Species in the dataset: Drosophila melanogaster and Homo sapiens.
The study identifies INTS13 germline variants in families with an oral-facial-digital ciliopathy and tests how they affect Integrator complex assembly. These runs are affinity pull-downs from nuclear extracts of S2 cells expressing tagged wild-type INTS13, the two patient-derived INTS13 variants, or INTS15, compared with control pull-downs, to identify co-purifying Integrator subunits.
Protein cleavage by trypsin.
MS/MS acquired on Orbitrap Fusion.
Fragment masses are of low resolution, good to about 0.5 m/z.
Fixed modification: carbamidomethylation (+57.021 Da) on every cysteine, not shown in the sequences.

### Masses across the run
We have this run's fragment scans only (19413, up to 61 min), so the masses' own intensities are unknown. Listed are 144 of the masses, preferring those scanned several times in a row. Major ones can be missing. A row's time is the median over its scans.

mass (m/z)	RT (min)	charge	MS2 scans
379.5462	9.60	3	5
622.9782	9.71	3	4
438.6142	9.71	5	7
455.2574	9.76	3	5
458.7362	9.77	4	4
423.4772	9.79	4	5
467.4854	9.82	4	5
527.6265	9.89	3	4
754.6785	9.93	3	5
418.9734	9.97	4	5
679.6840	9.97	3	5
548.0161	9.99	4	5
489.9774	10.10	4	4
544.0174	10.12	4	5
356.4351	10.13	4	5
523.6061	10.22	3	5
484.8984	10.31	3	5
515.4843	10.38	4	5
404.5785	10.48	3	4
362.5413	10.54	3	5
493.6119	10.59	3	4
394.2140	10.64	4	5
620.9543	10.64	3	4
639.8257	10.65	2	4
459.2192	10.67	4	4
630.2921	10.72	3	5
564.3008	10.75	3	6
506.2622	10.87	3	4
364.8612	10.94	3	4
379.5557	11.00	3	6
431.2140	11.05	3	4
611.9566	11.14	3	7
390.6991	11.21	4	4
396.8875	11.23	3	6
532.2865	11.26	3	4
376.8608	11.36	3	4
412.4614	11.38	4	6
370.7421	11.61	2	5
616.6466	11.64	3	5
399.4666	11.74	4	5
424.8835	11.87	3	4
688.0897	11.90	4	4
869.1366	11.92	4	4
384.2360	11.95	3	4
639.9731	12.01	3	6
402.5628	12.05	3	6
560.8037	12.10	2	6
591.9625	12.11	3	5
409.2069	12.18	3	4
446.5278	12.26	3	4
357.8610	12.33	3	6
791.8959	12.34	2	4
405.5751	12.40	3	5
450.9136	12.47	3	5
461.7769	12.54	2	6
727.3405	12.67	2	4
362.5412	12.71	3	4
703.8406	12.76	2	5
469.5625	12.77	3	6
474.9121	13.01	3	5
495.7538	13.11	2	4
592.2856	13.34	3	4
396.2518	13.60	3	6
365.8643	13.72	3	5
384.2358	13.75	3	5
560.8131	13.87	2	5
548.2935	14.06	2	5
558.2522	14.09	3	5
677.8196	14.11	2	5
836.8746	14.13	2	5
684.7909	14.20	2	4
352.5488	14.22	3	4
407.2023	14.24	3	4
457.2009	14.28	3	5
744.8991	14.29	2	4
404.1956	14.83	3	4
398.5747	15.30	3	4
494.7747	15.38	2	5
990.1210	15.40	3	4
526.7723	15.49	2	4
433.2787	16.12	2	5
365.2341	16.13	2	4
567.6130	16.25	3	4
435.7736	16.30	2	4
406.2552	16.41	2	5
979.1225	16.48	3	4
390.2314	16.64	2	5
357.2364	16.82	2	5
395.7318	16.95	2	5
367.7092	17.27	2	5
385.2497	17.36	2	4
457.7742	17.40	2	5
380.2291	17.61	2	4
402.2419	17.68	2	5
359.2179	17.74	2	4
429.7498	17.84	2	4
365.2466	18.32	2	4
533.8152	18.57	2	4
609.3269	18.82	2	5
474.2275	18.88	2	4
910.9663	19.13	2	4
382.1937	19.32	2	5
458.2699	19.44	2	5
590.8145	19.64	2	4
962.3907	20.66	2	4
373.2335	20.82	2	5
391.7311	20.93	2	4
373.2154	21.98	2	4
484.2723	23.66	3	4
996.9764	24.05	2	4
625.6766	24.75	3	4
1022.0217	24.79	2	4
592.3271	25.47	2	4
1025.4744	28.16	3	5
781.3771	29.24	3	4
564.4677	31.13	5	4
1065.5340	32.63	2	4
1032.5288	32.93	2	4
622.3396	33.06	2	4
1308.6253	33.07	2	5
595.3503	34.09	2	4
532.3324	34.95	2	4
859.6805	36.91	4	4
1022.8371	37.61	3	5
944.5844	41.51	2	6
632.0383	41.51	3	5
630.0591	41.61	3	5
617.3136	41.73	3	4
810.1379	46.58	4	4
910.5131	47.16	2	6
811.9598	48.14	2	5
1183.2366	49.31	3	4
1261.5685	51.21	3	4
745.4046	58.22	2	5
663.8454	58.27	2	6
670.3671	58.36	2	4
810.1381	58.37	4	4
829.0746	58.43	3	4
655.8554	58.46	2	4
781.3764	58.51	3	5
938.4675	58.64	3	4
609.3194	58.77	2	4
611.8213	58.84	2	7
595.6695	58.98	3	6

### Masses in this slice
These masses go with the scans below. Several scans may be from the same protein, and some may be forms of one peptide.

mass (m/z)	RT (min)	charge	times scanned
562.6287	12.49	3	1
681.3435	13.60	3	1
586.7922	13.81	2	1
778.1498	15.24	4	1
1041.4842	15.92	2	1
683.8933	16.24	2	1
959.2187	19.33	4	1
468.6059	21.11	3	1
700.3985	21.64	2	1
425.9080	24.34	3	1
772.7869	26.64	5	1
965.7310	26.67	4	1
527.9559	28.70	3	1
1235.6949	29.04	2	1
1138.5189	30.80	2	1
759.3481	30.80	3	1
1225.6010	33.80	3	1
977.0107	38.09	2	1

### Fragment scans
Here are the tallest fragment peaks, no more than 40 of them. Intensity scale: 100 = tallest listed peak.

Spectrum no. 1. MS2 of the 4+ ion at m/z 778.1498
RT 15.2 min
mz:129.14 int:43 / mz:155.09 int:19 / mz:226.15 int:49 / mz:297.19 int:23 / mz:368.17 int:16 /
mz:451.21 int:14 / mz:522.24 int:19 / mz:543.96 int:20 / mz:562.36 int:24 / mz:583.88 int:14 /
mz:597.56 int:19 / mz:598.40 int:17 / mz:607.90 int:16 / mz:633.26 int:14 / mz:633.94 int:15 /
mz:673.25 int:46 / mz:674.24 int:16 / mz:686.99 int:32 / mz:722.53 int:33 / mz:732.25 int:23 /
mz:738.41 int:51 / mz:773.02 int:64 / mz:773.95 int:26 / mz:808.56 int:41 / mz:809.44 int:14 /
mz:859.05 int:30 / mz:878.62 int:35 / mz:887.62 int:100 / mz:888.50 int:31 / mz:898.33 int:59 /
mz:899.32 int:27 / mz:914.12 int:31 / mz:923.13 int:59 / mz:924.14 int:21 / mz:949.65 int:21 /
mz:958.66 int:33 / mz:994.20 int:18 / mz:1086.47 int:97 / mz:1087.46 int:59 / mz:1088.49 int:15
Sequence: SKENDVPGAPGAAAAGTATASAKPGPAAATTTATK (prob. 0.90)
Source protein: non-specific serine/threonine protein kinase (msn, Q9W002)
Matched peaks: 129.14 = y1-H2O, 543.96 = y12²⁺, 562.36 = b12²⁺, 607.90 = y13²⁺, 633.26 = b14²⁺, 673.25 = b6, 674.24 = b6 isotope, 686.99 = y24³⁺ or y15²⁺, 722.53 = y16²⁺, 738.41 = y26³⁺, 773.02 = y17²⁺, 808.56 = y18²⁺, 859.05 = y19²⁺, 887.62 = y20²⁺, 898.33 = b9, 899.32 = b9 isotope, 923.13 = y21²⁺, 949.65 = y22-H2O²⁺, 958.66 = y22²⁺, 994.20 = y23²⁺, 1086.47 = y12, 1087.46 = y12 isotope

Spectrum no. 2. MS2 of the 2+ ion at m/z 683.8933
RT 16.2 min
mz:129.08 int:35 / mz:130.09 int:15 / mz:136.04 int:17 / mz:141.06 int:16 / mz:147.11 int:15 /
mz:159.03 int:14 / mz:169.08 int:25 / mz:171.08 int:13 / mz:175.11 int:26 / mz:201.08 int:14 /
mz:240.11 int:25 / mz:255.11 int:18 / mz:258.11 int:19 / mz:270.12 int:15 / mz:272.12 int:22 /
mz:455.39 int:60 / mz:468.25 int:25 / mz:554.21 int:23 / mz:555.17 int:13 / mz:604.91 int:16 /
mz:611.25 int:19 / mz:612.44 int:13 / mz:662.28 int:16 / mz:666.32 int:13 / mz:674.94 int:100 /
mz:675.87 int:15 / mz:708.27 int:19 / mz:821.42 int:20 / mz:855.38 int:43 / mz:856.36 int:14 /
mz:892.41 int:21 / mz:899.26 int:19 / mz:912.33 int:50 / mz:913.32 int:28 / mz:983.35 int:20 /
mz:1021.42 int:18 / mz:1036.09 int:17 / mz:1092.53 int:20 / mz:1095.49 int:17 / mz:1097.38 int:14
Sequence: ASVAEAITRPVPR (prob. 0.99)
Source protein: non-specific serine/threonine protein kinase (msn, Q9W002)
Matched peaks: 141.06 = b2-H2O, 159.03 = b2, 175.11 = y1, 240.11 = b3-H2O, 255.11 = y2-NH3, 258.11 = b3, 272.12 = y2, 455.39 = y8²⁺, 468.25 = y4, 604.91 = y11²⁺, 674.94 = precursor-H2O²⁺, 821.42 = y7-NH3, 1092.53 = y10-NH3, 1095.49 = b11

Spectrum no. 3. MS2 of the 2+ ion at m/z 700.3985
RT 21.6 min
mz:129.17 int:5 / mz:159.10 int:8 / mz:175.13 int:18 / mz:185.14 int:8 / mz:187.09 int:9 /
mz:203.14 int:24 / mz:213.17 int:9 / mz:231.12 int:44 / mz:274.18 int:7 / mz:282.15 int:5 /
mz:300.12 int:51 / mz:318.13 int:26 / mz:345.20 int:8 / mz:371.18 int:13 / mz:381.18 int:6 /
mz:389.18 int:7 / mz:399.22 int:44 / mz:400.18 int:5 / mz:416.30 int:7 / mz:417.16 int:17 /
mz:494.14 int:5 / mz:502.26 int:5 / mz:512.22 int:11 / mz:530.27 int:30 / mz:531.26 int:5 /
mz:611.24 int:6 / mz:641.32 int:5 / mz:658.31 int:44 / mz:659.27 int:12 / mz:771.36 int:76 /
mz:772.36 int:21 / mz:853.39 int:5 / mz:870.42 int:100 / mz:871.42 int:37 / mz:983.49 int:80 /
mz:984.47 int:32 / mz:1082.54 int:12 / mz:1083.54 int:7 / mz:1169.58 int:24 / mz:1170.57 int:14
Sequence: TESVIVLQNAAVR (prob. 0.99)
Source protein: non-specific serine/threonine protein kinase (msn, Q9W002)
Matched peaks: 175.13 = y1, 203.14 = a2, 213.17 = b2-H2O, 231.12 = b2, 274.18 = y2, 300.12 = b3-H2O, 318.13 = b3, 345.20 = y3, 389.18 = a4, 399.22 = b4-H2O or y4-NH3, 416.30 = y4, 417.16 = b4, 502.26 = a5, 512.22 = b5-H2O or y5-H2O, 530.27 = y5 or b5, 611.24 = b6-H2O, 641.32 = y6-NH3, 658.31 = y6, 659.27 = y6 isotope, 771.36 = y7, 772.36 = y7 isotope, 870.42 = y8, 871.42 = y8 isotope, 983.49 = y9, 1082.54 = y10, 1083.54 = y10 isotope, 1169.58 = y11, 1170.57 = y11 isotope

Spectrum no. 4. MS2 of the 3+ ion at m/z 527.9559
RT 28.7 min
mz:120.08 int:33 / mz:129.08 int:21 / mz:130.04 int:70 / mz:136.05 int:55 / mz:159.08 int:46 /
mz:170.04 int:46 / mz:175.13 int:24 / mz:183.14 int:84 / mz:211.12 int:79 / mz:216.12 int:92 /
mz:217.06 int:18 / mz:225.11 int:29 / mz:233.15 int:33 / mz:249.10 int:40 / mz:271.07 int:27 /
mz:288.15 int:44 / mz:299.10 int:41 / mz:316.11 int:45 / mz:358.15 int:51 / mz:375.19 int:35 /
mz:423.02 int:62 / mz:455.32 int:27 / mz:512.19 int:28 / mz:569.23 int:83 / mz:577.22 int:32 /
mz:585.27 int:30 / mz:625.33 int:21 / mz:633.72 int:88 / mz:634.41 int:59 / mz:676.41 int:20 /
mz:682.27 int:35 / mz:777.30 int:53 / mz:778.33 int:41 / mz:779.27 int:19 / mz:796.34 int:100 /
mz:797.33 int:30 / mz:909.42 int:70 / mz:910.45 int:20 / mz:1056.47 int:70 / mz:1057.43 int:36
Sequence: WEPLFINLGHSLR (prob. 0.99)
Source protein: CDC16 (Cdc16, O96679)
Matched peaks: 120.08 = Imm-F, 159.08 = Imm-W, 175.13 = y1, 271.07 = y2-NH3, 288.15 = y2, 316.11 = b2, 375.19 = y3, 423.02 = y11³⁺, 455.32 = y8²⁺, 512.19 = y4, 569.23 = y5, 585.27 = y10²⁺, 625.33 = y11-NH3²⁺ or y11-H2O²⁺, 633.72 = y11²⁺, 682.27 = y6, 796.34 = y7, 797.33 = y7 isotope, 909.42 = y8, 910.45 = y8 isotope, 1056.47 = y9, 1057.43 = y9 isotope

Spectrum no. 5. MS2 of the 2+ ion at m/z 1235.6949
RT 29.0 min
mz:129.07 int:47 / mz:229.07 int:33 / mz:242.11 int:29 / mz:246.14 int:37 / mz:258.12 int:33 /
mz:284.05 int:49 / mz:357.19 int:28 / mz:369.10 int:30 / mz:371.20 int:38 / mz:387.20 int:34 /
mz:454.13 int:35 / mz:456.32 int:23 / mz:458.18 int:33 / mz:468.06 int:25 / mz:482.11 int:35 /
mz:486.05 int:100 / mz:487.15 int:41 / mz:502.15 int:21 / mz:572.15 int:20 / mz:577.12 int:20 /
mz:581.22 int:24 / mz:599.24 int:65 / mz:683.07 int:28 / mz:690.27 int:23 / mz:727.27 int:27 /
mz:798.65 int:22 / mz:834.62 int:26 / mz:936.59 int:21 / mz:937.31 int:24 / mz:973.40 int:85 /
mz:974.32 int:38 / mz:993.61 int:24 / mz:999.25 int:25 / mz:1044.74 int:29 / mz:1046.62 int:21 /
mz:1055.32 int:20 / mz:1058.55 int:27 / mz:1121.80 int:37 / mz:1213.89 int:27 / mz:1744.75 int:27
Sequence: VETGVLKPGTVVVFAPAN(+0.98)ITTEVK (prob. 0.85)
Source protein: Elongation factor 1-alpha 1 (eEF1alpha1, P08736)
Matched peaks: 129.07 = y1-H2O, 229.07 = b2, 246.14 = y2, 357.19 = y3-H2O, 369.10 = b4-H2O, 387.20 = b4, 458.18 = a5 or y4-H2O, 468.06 = b5-H2O, 486.05 = b5, 487.15 = b5 isotope, 577.12 = y5, 581.22 = b6-H2O, 599.24 = b6, 690.27 = y6, 727.27 = b7, 936.59 = y18²⁺, 973.40 = y9, 974.32 = y9 isotope, 1044.74 = y10, 1121.80 = y22²⁺

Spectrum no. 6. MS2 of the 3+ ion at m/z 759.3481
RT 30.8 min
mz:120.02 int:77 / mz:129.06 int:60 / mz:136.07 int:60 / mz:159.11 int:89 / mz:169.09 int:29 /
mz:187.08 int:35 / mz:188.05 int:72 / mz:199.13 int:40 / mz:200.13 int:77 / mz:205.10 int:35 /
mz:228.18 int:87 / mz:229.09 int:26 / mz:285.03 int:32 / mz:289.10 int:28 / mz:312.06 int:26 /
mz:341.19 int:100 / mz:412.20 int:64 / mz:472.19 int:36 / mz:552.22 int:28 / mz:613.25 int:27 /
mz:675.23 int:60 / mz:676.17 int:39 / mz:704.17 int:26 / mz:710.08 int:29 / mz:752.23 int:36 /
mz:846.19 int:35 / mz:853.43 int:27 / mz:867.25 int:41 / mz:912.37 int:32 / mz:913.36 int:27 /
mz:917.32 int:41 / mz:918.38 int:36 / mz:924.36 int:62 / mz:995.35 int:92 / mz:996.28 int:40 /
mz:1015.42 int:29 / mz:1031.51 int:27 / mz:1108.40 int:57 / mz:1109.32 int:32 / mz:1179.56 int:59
Sequence: GASSCQIYFMTLNKPGMANW (prob. 0.90)
Source protein: non-specific serine/threonine protein kinase (msn, Q9W002)
Matched peaks: 120.02 = Imm-F, 129.06 = b2, 136.07 = Imm-Y, 159.11 = Imm-W, 187.08 = y1-H2O, 188.05 = a3, 205.10 = y1, 285.03 = b4-H2O, 675.23 = y6, 704.17 = b7, 867.25 = b8, 917.32 = y8

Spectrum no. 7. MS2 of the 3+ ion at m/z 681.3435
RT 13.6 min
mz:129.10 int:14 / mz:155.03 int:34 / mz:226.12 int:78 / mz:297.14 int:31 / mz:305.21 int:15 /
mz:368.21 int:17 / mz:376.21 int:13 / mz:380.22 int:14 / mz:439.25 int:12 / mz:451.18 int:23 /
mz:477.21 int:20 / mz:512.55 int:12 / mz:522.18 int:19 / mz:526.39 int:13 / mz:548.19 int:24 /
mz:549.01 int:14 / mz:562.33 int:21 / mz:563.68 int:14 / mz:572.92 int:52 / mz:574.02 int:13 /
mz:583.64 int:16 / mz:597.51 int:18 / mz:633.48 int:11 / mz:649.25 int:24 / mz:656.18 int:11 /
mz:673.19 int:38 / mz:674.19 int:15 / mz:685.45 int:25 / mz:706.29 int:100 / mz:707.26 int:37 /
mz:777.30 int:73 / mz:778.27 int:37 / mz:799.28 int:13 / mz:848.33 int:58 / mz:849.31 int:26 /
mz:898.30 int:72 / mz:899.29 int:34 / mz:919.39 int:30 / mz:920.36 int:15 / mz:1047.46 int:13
Against scan 1, the neutral mass is about 1067.56 Da lighter. Recurring here: that scan's b6, b9, b12²⁺ and b14²⁺.
Sequence: SKENDVPGAPGAAAAGTATASAK (prob. 0.99)
Source protein: non-specific serine/threonine protein kinase (msn, Q9W002)
Matched peaks: 129.10 = y1-H2O, 305.21 = y3, 376.21 = y4, 451.18 = y11-H2O²⁺, 477.21 = y5, 548.19 = y6, 562.33 = b12²⁺, 563.68 = y14-H2O²⁺, 572.92 = y14²⁺, 597.51 = b13²⁺, 633.48 = b14²⁺, 649.25 = y7, 656.18 = b6-NH3, 673.19 = b6, 674.19 = b6 isotope, 685.45 = y17²⁺, 706.29 = y8, 707.26 = y8 isotope, 777.30 = y9, 778.27 = y9 isotope, 799.28 = a8, 848.33 = y10, 898.30 = b9, 899.29 = b9 isotope, 919.39 = y11, 920.36 = y11 isotope, 1047.46 = y13

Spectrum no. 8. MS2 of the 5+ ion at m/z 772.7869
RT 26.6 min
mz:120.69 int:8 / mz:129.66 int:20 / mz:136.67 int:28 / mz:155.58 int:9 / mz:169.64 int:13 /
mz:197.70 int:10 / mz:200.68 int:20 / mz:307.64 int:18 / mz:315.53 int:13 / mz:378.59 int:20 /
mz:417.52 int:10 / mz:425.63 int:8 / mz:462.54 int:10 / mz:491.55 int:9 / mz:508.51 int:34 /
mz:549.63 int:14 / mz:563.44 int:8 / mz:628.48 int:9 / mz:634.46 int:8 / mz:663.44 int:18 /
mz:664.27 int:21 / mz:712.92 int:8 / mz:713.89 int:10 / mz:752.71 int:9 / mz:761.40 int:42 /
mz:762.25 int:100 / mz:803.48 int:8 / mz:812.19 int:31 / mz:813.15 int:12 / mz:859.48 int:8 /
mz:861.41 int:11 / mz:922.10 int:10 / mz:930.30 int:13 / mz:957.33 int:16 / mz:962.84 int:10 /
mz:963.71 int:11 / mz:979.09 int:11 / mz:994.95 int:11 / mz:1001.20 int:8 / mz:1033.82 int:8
Sequence: GAADFTAQVIVLNHPGQIANGYTPVLDCHTAHIACK (prob. 0.99)
Source protein: Elongation factor 1-alpha 1 (eEF1alpha1, P08736) (or a close relative)
Matched peaks: 307.64 = y2, 315.53 = b4, 378.59 = y3, 462.54 = b5, 491.55 = y4, 549.63 = y9²⁺, 563.44 = b6, 628.48 = y5, 634.46 = b7, 812.19 = y14²⁺

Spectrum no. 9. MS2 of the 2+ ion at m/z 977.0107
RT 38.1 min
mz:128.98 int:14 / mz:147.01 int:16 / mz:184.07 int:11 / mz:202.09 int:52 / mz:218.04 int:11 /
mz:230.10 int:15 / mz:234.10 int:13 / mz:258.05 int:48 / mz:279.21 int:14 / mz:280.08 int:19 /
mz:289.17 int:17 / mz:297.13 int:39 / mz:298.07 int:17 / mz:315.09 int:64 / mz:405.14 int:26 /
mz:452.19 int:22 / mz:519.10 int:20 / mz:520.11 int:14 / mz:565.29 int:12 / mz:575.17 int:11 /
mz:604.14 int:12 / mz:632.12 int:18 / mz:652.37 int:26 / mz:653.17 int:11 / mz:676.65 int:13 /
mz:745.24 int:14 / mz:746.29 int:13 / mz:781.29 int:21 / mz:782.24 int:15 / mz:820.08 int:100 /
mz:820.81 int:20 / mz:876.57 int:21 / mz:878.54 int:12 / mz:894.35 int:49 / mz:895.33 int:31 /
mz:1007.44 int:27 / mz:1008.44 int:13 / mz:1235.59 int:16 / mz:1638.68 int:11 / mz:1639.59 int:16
Sequence: NSLPCFNLLLESLYAAK (prob. 0.99)
Source protein: CDC16 (Cdc16, O96679)
Matched peaks: 128.98 = y1-H2O, 147.01 = y1, 184.07 = b2-H2O, 202.09 = b2, 218.04 = y2, 289.17 = y3, 297.13 = b3-H2O, 315.09 = b3, 452.19 = y4, 565.29 = y5, 652.37 = y6, 653.17 = y6 isotope, 781.29 = y7, 820.08 = y14²⁺, 876.57 = y15²⁺, 894.35 = y8, 895.33 = y8 isotope, 1007.44 = y9, 1008.44 = y9 isotope, 1638.68 = y14

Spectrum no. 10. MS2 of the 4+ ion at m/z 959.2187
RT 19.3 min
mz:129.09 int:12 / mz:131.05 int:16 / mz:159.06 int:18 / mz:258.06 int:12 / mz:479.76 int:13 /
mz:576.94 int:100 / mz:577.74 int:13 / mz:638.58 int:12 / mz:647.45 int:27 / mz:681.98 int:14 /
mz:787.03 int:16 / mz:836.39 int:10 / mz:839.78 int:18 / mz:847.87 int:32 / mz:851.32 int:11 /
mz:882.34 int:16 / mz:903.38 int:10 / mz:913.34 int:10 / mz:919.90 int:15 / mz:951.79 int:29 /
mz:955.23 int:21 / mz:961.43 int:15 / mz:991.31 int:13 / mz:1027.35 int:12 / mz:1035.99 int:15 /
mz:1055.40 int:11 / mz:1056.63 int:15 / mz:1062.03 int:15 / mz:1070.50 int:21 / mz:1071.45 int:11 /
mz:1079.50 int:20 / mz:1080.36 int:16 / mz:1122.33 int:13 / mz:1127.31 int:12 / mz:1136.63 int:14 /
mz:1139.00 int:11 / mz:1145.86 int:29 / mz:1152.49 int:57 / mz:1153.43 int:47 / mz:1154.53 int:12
Sequence: SASSSSANLHHLTPCSSTSSASISNPLPPHAYALQQK (prob. 0.90)
Source protein: non-specific serine/threonine protein kinase (msn, Q9W002)
Matched peaks: 129.09 = y1-H2O, 131.05 = a2, 159.06 = b2, 258.06 = y2-NH3, 479.76 = y8²⁺, 576.94 = y10²⁺, 638.58 = b19³⁺ or b13-H2O²⁺, 647.45 = b13²⁺, 681.98 = y12²⁺, 847.87 = y24³⁺, 882.34 = y16²⁺, 961.43 = y18²⁺, 1035.99 = b21²⁺, 1055.40 = y9 or y20²⁺, 1070.50 = b22-H2O²⁺, 1079.50 = b11 or b22²⁺, 1152.49 = y10, 1153.43 = y10 isotope

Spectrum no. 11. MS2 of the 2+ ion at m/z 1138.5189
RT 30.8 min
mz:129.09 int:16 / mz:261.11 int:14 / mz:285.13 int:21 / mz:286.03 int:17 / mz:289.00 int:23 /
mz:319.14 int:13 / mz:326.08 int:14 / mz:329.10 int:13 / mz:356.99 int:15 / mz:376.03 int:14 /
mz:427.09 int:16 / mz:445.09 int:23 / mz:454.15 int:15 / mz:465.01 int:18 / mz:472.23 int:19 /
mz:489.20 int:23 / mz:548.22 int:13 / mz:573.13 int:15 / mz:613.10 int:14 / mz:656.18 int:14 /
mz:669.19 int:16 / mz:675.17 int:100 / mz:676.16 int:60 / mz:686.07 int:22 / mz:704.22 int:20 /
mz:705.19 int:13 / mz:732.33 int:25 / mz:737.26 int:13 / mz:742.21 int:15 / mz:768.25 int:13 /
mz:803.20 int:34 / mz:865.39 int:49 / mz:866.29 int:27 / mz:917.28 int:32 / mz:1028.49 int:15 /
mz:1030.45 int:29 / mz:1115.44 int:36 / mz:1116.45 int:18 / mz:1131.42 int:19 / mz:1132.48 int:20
The same neutral mass as scan 6, at another charge and at about the same time. The peaks in common include that scan's b2, b7, y6 and y8.
Sequence: GASSCQIYFMTLNKPGMANW (prob. 0.90)
Source protein: non-specific serine/threonine protein kinase (msn, Q9W002)
Matched peaks: 129.09 = b2, 285.13 = b4-H2O, 319.14 = y2, 445.09 = b5-H2O, 573.13 = b6-H2O, 675.17 = y6, 704.22 = b7, 803.20 = y7, 917.28 = y8, 1030.45 = y9, 1131.42 = y10

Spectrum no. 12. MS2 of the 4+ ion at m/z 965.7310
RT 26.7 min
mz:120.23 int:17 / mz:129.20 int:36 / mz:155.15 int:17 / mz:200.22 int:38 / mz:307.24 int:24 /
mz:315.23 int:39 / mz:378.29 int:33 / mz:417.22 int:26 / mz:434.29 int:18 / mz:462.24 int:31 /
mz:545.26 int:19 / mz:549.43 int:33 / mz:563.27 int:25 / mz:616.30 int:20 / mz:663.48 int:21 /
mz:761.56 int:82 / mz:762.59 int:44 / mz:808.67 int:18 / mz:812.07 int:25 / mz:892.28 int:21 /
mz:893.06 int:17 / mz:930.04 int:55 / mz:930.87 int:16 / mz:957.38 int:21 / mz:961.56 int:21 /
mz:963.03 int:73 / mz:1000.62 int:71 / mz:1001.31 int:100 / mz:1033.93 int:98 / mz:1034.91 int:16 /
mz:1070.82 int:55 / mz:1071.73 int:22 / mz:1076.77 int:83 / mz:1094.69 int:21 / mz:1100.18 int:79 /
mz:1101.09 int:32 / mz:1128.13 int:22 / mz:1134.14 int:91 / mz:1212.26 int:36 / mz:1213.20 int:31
The same neutral mass as scan 8, in a different charge state and at about the same time. Shared peaks include scan 8's b4, b5, b6, y2, y3, y9²⁺ and y14²⁺.
Sequence: GAADFTAQVIVLNHPGQIANGYTPVLDCHTAHIACK (prob. 0.99)
Source protein: Elongation factor 1-alpha 1 (eEF1alpha1, P08736) (or a close relative)
Matched peaks: 120.23 = Imm-F, 129.20 = b2, 200.22 = b3, 307.24 = y2, 315.23 = b4, 378.29 = y3, 434.29 = a5, 462.24 = b5, 545.26 = b6-H2O, 549.43 = y9²⁺, 563.27 = b6, 616.30 = b7-H2O, 663.48 = y11²⁺, 761.56 = y13²⁺, 808.67 = y22³⁺, 812.07 = y14²⁺, 892.28 = y24³⁺, 930.04 = y25³⁺, 961.56 = precursor-H2O⁴⁺, 963.03 = y26³⁺, 1000.62 = y27³⁺ or b20-H2O²⁺, 1033.93 = y28³⁺, 1100.18 = y30³⁺, 1212.26 = y22²⁺

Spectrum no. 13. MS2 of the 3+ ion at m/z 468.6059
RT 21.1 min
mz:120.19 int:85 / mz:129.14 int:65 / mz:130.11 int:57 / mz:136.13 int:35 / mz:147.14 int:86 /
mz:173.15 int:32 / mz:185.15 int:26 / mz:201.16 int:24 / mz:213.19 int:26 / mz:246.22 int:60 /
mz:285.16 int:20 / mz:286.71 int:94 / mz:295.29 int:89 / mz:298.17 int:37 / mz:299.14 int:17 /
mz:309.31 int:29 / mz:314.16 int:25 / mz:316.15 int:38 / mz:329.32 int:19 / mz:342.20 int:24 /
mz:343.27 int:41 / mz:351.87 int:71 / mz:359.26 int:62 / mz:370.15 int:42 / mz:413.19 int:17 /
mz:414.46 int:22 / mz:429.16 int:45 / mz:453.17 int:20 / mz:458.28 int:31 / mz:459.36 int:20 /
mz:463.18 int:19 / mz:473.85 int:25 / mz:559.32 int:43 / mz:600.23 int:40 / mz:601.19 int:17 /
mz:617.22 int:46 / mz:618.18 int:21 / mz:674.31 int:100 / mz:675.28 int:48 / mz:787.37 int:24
Sequence: KFHGFIDTVLVK (prob. 0.99)
Source protein: non-specific serine/threonine protein kinase (msn, Q9W002)
Matched peaks: 120.19 = Imm-F, 129.14 = y1-H2O, 147.14 = y1, 246.22 = y2, 309.31 = b5²⁺, 342.20 = y3-NH3, 359.26 = y3, 413.19 = b3, 453.17 = b4-NH3, 458.28 = y4, 473.85 = b8²⁺, 559.32 = y5, 617.22 = b5, 618.18 = b5 isotope, 674.31 = y6, 675.28 = y6 isotope, 787.37 = y7

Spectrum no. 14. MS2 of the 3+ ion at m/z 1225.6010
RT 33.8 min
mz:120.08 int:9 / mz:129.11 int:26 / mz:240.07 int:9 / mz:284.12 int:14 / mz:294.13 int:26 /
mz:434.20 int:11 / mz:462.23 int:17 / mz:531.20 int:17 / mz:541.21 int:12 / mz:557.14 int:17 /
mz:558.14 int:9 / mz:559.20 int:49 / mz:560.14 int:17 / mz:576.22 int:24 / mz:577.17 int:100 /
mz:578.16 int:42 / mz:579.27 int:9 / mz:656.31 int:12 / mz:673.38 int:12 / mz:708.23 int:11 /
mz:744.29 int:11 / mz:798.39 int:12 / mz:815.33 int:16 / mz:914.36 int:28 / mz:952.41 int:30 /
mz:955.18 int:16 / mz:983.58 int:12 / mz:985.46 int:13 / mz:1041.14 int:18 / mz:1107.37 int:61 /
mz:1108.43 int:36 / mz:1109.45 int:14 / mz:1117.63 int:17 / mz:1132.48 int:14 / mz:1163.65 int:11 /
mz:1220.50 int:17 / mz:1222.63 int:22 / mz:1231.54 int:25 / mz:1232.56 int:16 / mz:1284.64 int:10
Sequence: KIGYNPAAVAFVPISGWHGDNMLEPSTNMPWFK (prob. 0.99)
Source protein: Elongation factor 1-alpha 1 (eEF1alpha1, P08736)
Matched peaks: 120.08 = Imm-F, 294.13 = y2, 434.20 = a4, 462.23 = b4 or y7²⁺, 559.20 = y4-H2O or b5-NH3, 576.22 = b5, 577.17 = y4, 578.16 = y4 isotope, 673.38 = b6, 708.23 = y5, 744.29 = b7, 815.33 = b8, 914.36 = b9, 952.41 = y16²⁺, 955.18 = b18²⁺, 983.58 = b19²⁺, 985.46 = b10, 1041.14 = b20²⁺, 1107.37 = y9, 1108.43 = y9 isotope, 1117.63 = y19²⁺, 1132.48 = b11, 1163.65 = b22²⁺, 1220.50 = b23²⁺, 1222.63 = y21²⁺, 1231.54 = b12, 1232.56 = b12 isotope, 1284.64 = b24²⁺

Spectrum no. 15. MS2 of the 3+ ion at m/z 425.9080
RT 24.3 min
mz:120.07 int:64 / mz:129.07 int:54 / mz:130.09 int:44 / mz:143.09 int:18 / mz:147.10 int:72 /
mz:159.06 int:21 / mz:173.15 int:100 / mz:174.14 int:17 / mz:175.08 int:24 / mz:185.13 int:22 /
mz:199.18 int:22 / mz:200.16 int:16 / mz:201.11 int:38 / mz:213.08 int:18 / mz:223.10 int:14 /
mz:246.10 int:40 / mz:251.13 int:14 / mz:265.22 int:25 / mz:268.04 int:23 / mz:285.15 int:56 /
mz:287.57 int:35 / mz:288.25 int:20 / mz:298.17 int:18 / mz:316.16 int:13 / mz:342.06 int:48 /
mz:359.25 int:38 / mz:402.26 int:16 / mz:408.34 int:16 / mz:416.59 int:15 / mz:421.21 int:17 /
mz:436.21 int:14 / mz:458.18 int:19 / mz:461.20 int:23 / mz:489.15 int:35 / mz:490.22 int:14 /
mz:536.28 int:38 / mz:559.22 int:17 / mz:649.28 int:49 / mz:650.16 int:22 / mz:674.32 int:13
Compared with scan 13, this peptide measures about 128.09 Da lighter. Recurring here: that scan's y1, y2, y3, y4, y5 and y6. Shifted by that mass: scan 13's b3 to 285.15 (b2 here), b5 to 489.15 (b4 here).
Sequence: FHGFIDTVLVK (prob. 0.99)
Source protein: non-specific serine/threonine protein kinase (msn, Q9W002)
Matched peaks: 120.07 = Imm-F, 129.07 = y1-H2O, 143.09 = b2²⁺, 147.10 = y1, 246.10 = y2, 285.15 = b2, 342.06 = b3, 359.25 = y3, 458.18 = y4, 461.20 = a4, 489.15 = b4, 490.22 = b4 isotope, 559.22 = y5, 674.32 = y6

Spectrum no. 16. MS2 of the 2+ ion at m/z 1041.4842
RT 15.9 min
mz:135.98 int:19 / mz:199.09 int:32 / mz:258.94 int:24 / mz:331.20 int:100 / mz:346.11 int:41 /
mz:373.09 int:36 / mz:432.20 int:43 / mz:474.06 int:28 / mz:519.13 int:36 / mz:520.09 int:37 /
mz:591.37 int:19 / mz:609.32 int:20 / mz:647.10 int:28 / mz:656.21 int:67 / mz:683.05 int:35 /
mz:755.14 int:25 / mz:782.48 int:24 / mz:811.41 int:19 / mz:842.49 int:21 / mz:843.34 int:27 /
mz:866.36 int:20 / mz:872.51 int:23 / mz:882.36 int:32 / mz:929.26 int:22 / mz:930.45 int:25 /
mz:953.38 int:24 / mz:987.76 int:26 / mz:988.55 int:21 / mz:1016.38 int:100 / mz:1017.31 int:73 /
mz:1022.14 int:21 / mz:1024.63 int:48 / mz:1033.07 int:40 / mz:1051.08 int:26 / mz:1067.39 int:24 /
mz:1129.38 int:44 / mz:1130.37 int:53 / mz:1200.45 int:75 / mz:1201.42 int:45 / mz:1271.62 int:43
Sequence: SSSEEYQAAISSSVHSTPSK (prob. 0.99)
Source protein: non-specific serine/threonine protein kinase (msn, Q9W002)
Matched peaks: 135.98 = Imm-Y, 331.20 = y3, 373.09 = b4-H2O, 432.20 = y4, 519.13 = y5, 520.09 = b5, 656.21 = y6, 683.05 = b6, 755.14 = y7, 811.41 = b7, 842.49 = y8, 882.36 = b8, 929.26 = y9, 953.38 = b9, 1016.38 = y10, 1017.31 = y10 isotope, 1129.38 = y11, 1200.45 = y12, 1201.42 = y12 isotope, 1271.62 = y13

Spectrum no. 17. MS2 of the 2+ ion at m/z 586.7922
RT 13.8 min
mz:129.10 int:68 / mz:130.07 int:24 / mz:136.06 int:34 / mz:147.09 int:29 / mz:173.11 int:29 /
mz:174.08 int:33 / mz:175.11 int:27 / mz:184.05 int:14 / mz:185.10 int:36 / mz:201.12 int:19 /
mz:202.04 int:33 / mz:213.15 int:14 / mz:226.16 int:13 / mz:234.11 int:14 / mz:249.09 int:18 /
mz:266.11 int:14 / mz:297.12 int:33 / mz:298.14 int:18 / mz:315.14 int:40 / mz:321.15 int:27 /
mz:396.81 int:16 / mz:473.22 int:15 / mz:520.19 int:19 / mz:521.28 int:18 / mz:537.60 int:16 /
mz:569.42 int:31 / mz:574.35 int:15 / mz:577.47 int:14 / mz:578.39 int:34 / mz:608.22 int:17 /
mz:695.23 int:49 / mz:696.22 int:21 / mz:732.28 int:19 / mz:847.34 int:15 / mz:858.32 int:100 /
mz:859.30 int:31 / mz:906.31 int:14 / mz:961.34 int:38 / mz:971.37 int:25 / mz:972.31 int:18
Sequence: NSIYSSSISSK (prob. 0.99)
Source protein: non-specific serine/threonine protein kinase (msn, Q9W002)
Matched peaks: 129.10 = y1-H2O, 136.06 = Imm-Y, 147.09 = y1, 174.08 = a2, 184.05 = b2-H2O, 185.10 = b2-NH3, 202.04 = b2, 234.11 = y2, 297.12 = b3-H2O, 315.14 = b3, 321.15 = y3, 521.28 = y5, 608.22 = y6, 695.23 = y7, 696.22 = y7 isotope, 858.32 = y8, 859.30 = y8 isotope, 971.37 = y9, 972.31 = y9 isotope

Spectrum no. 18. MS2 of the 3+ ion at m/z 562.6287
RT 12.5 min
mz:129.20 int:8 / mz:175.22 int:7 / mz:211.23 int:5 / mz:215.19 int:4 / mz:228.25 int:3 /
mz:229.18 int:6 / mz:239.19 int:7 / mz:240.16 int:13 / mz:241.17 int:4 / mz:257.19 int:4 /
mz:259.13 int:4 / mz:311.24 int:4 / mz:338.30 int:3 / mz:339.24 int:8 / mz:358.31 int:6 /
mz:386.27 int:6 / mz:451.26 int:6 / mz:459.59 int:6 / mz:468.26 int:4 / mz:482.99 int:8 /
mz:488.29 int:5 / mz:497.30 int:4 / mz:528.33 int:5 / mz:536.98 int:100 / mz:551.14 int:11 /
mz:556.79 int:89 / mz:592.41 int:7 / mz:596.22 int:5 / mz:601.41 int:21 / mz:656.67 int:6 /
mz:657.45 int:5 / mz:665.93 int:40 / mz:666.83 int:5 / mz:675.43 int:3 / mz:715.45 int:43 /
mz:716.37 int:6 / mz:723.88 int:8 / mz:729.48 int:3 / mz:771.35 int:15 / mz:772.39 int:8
Sequence: QQVEEPGPPARPPQR (prob. 0.99)
Source protein: non-specific serine/threonine protein kinase (msn, Q9W002)
Matched peaks: 175.22 = y1, 229.18 = a2, 239.19 = b2-H2O, 240.16 = b2-NH3, 257.19 = b2, 339.24 = b3-NH3, 468.26 = b4-NH3, 488.29 = y9²⁺, 497.30 = y4, 536.98 = y10²⁺, 556.79 = precursor-H2O³⁺, 596.22 = b5-H2O, 601.41 = y11²⁺, 665.93 = y12²⁺, 715.45 = y13²⁺

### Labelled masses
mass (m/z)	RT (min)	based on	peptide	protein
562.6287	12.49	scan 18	QQVEEPGPPARPPQR	msn
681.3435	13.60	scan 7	SKENDVPGAPGAAAAGTATASAK	msn
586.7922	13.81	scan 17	NSIYSSSISSK	msn
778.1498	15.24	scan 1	SKENDVPGAPGAAAAGTATASAKPGPAAATTTATK	msn
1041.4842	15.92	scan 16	SSSEEYQAAISSSVHSTPSK	msn
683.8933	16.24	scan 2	ASVAEAITRPVPR	msn
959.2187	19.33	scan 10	SASSSSANLHHLTPCSSTSSASISNPLPPHAYALQQK	msn
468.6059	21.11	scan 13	KFHGFIDTVLVK	msn
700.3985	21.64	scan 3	TESVIVLQNAAVR	msn
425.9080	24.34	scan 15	FHGFIDTVLVK	msn
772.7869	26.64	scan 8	GAADFTAQVIVLNHPGQIANGYTPVLDCHTAHIACK	eEF1alpha1 (or a close relative)
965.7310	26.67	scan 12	GAADFTAQVIVLNHPGQIANGYTPVLDCHTAHIACK	eEF1alpha1 (or a close relative)
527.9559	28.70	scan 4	WEPLFINLGHSLR	Cdc16
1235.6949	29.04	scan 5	VETGVLKPGTVVVFAPAN(+0.98)ITTEVK	eEF1alpha1
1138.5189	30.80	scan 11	GASSCQIYFMTLNKPGMANW	msn
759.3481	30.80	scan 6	GASSCQIYFMTLNKPGMANW	msn
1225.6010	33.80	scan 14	KIGYNPAAVAFVPISGWHGDNMLEPSTNMPWFK	eEF1alpha1
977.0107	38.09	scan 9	NSLPCFNLLLESLYAAK	Cdc16

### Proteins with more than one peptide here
- Scans 1, 2, 3, 6, 7, 10, 11, 13, 15, 16, 17 and 18: 11 peptides of non-specific serine/threonine protein kinase (msn, Q9W002). These scans cover residues 268-279, 446-460, 736-748, 857-902, 925-937, 1016-1035, 1103-1139 and 1485-1504 of its 1504 residues.
- Scans 4 and 9: 2 peptides of CDC16 (Cdc16, O96679). These scans cover residues 84-100 and 574-586 of its 719 residues.
- Scans 5, 8, 12 and 14: 3 peptides of Elongation factor 1-alpha 1 (eEF1alpha1, P08736). These scans cover residues 180-212, 267-290 and 336-371 of its 463 residues. 1 of the peptides could also come from a close relative.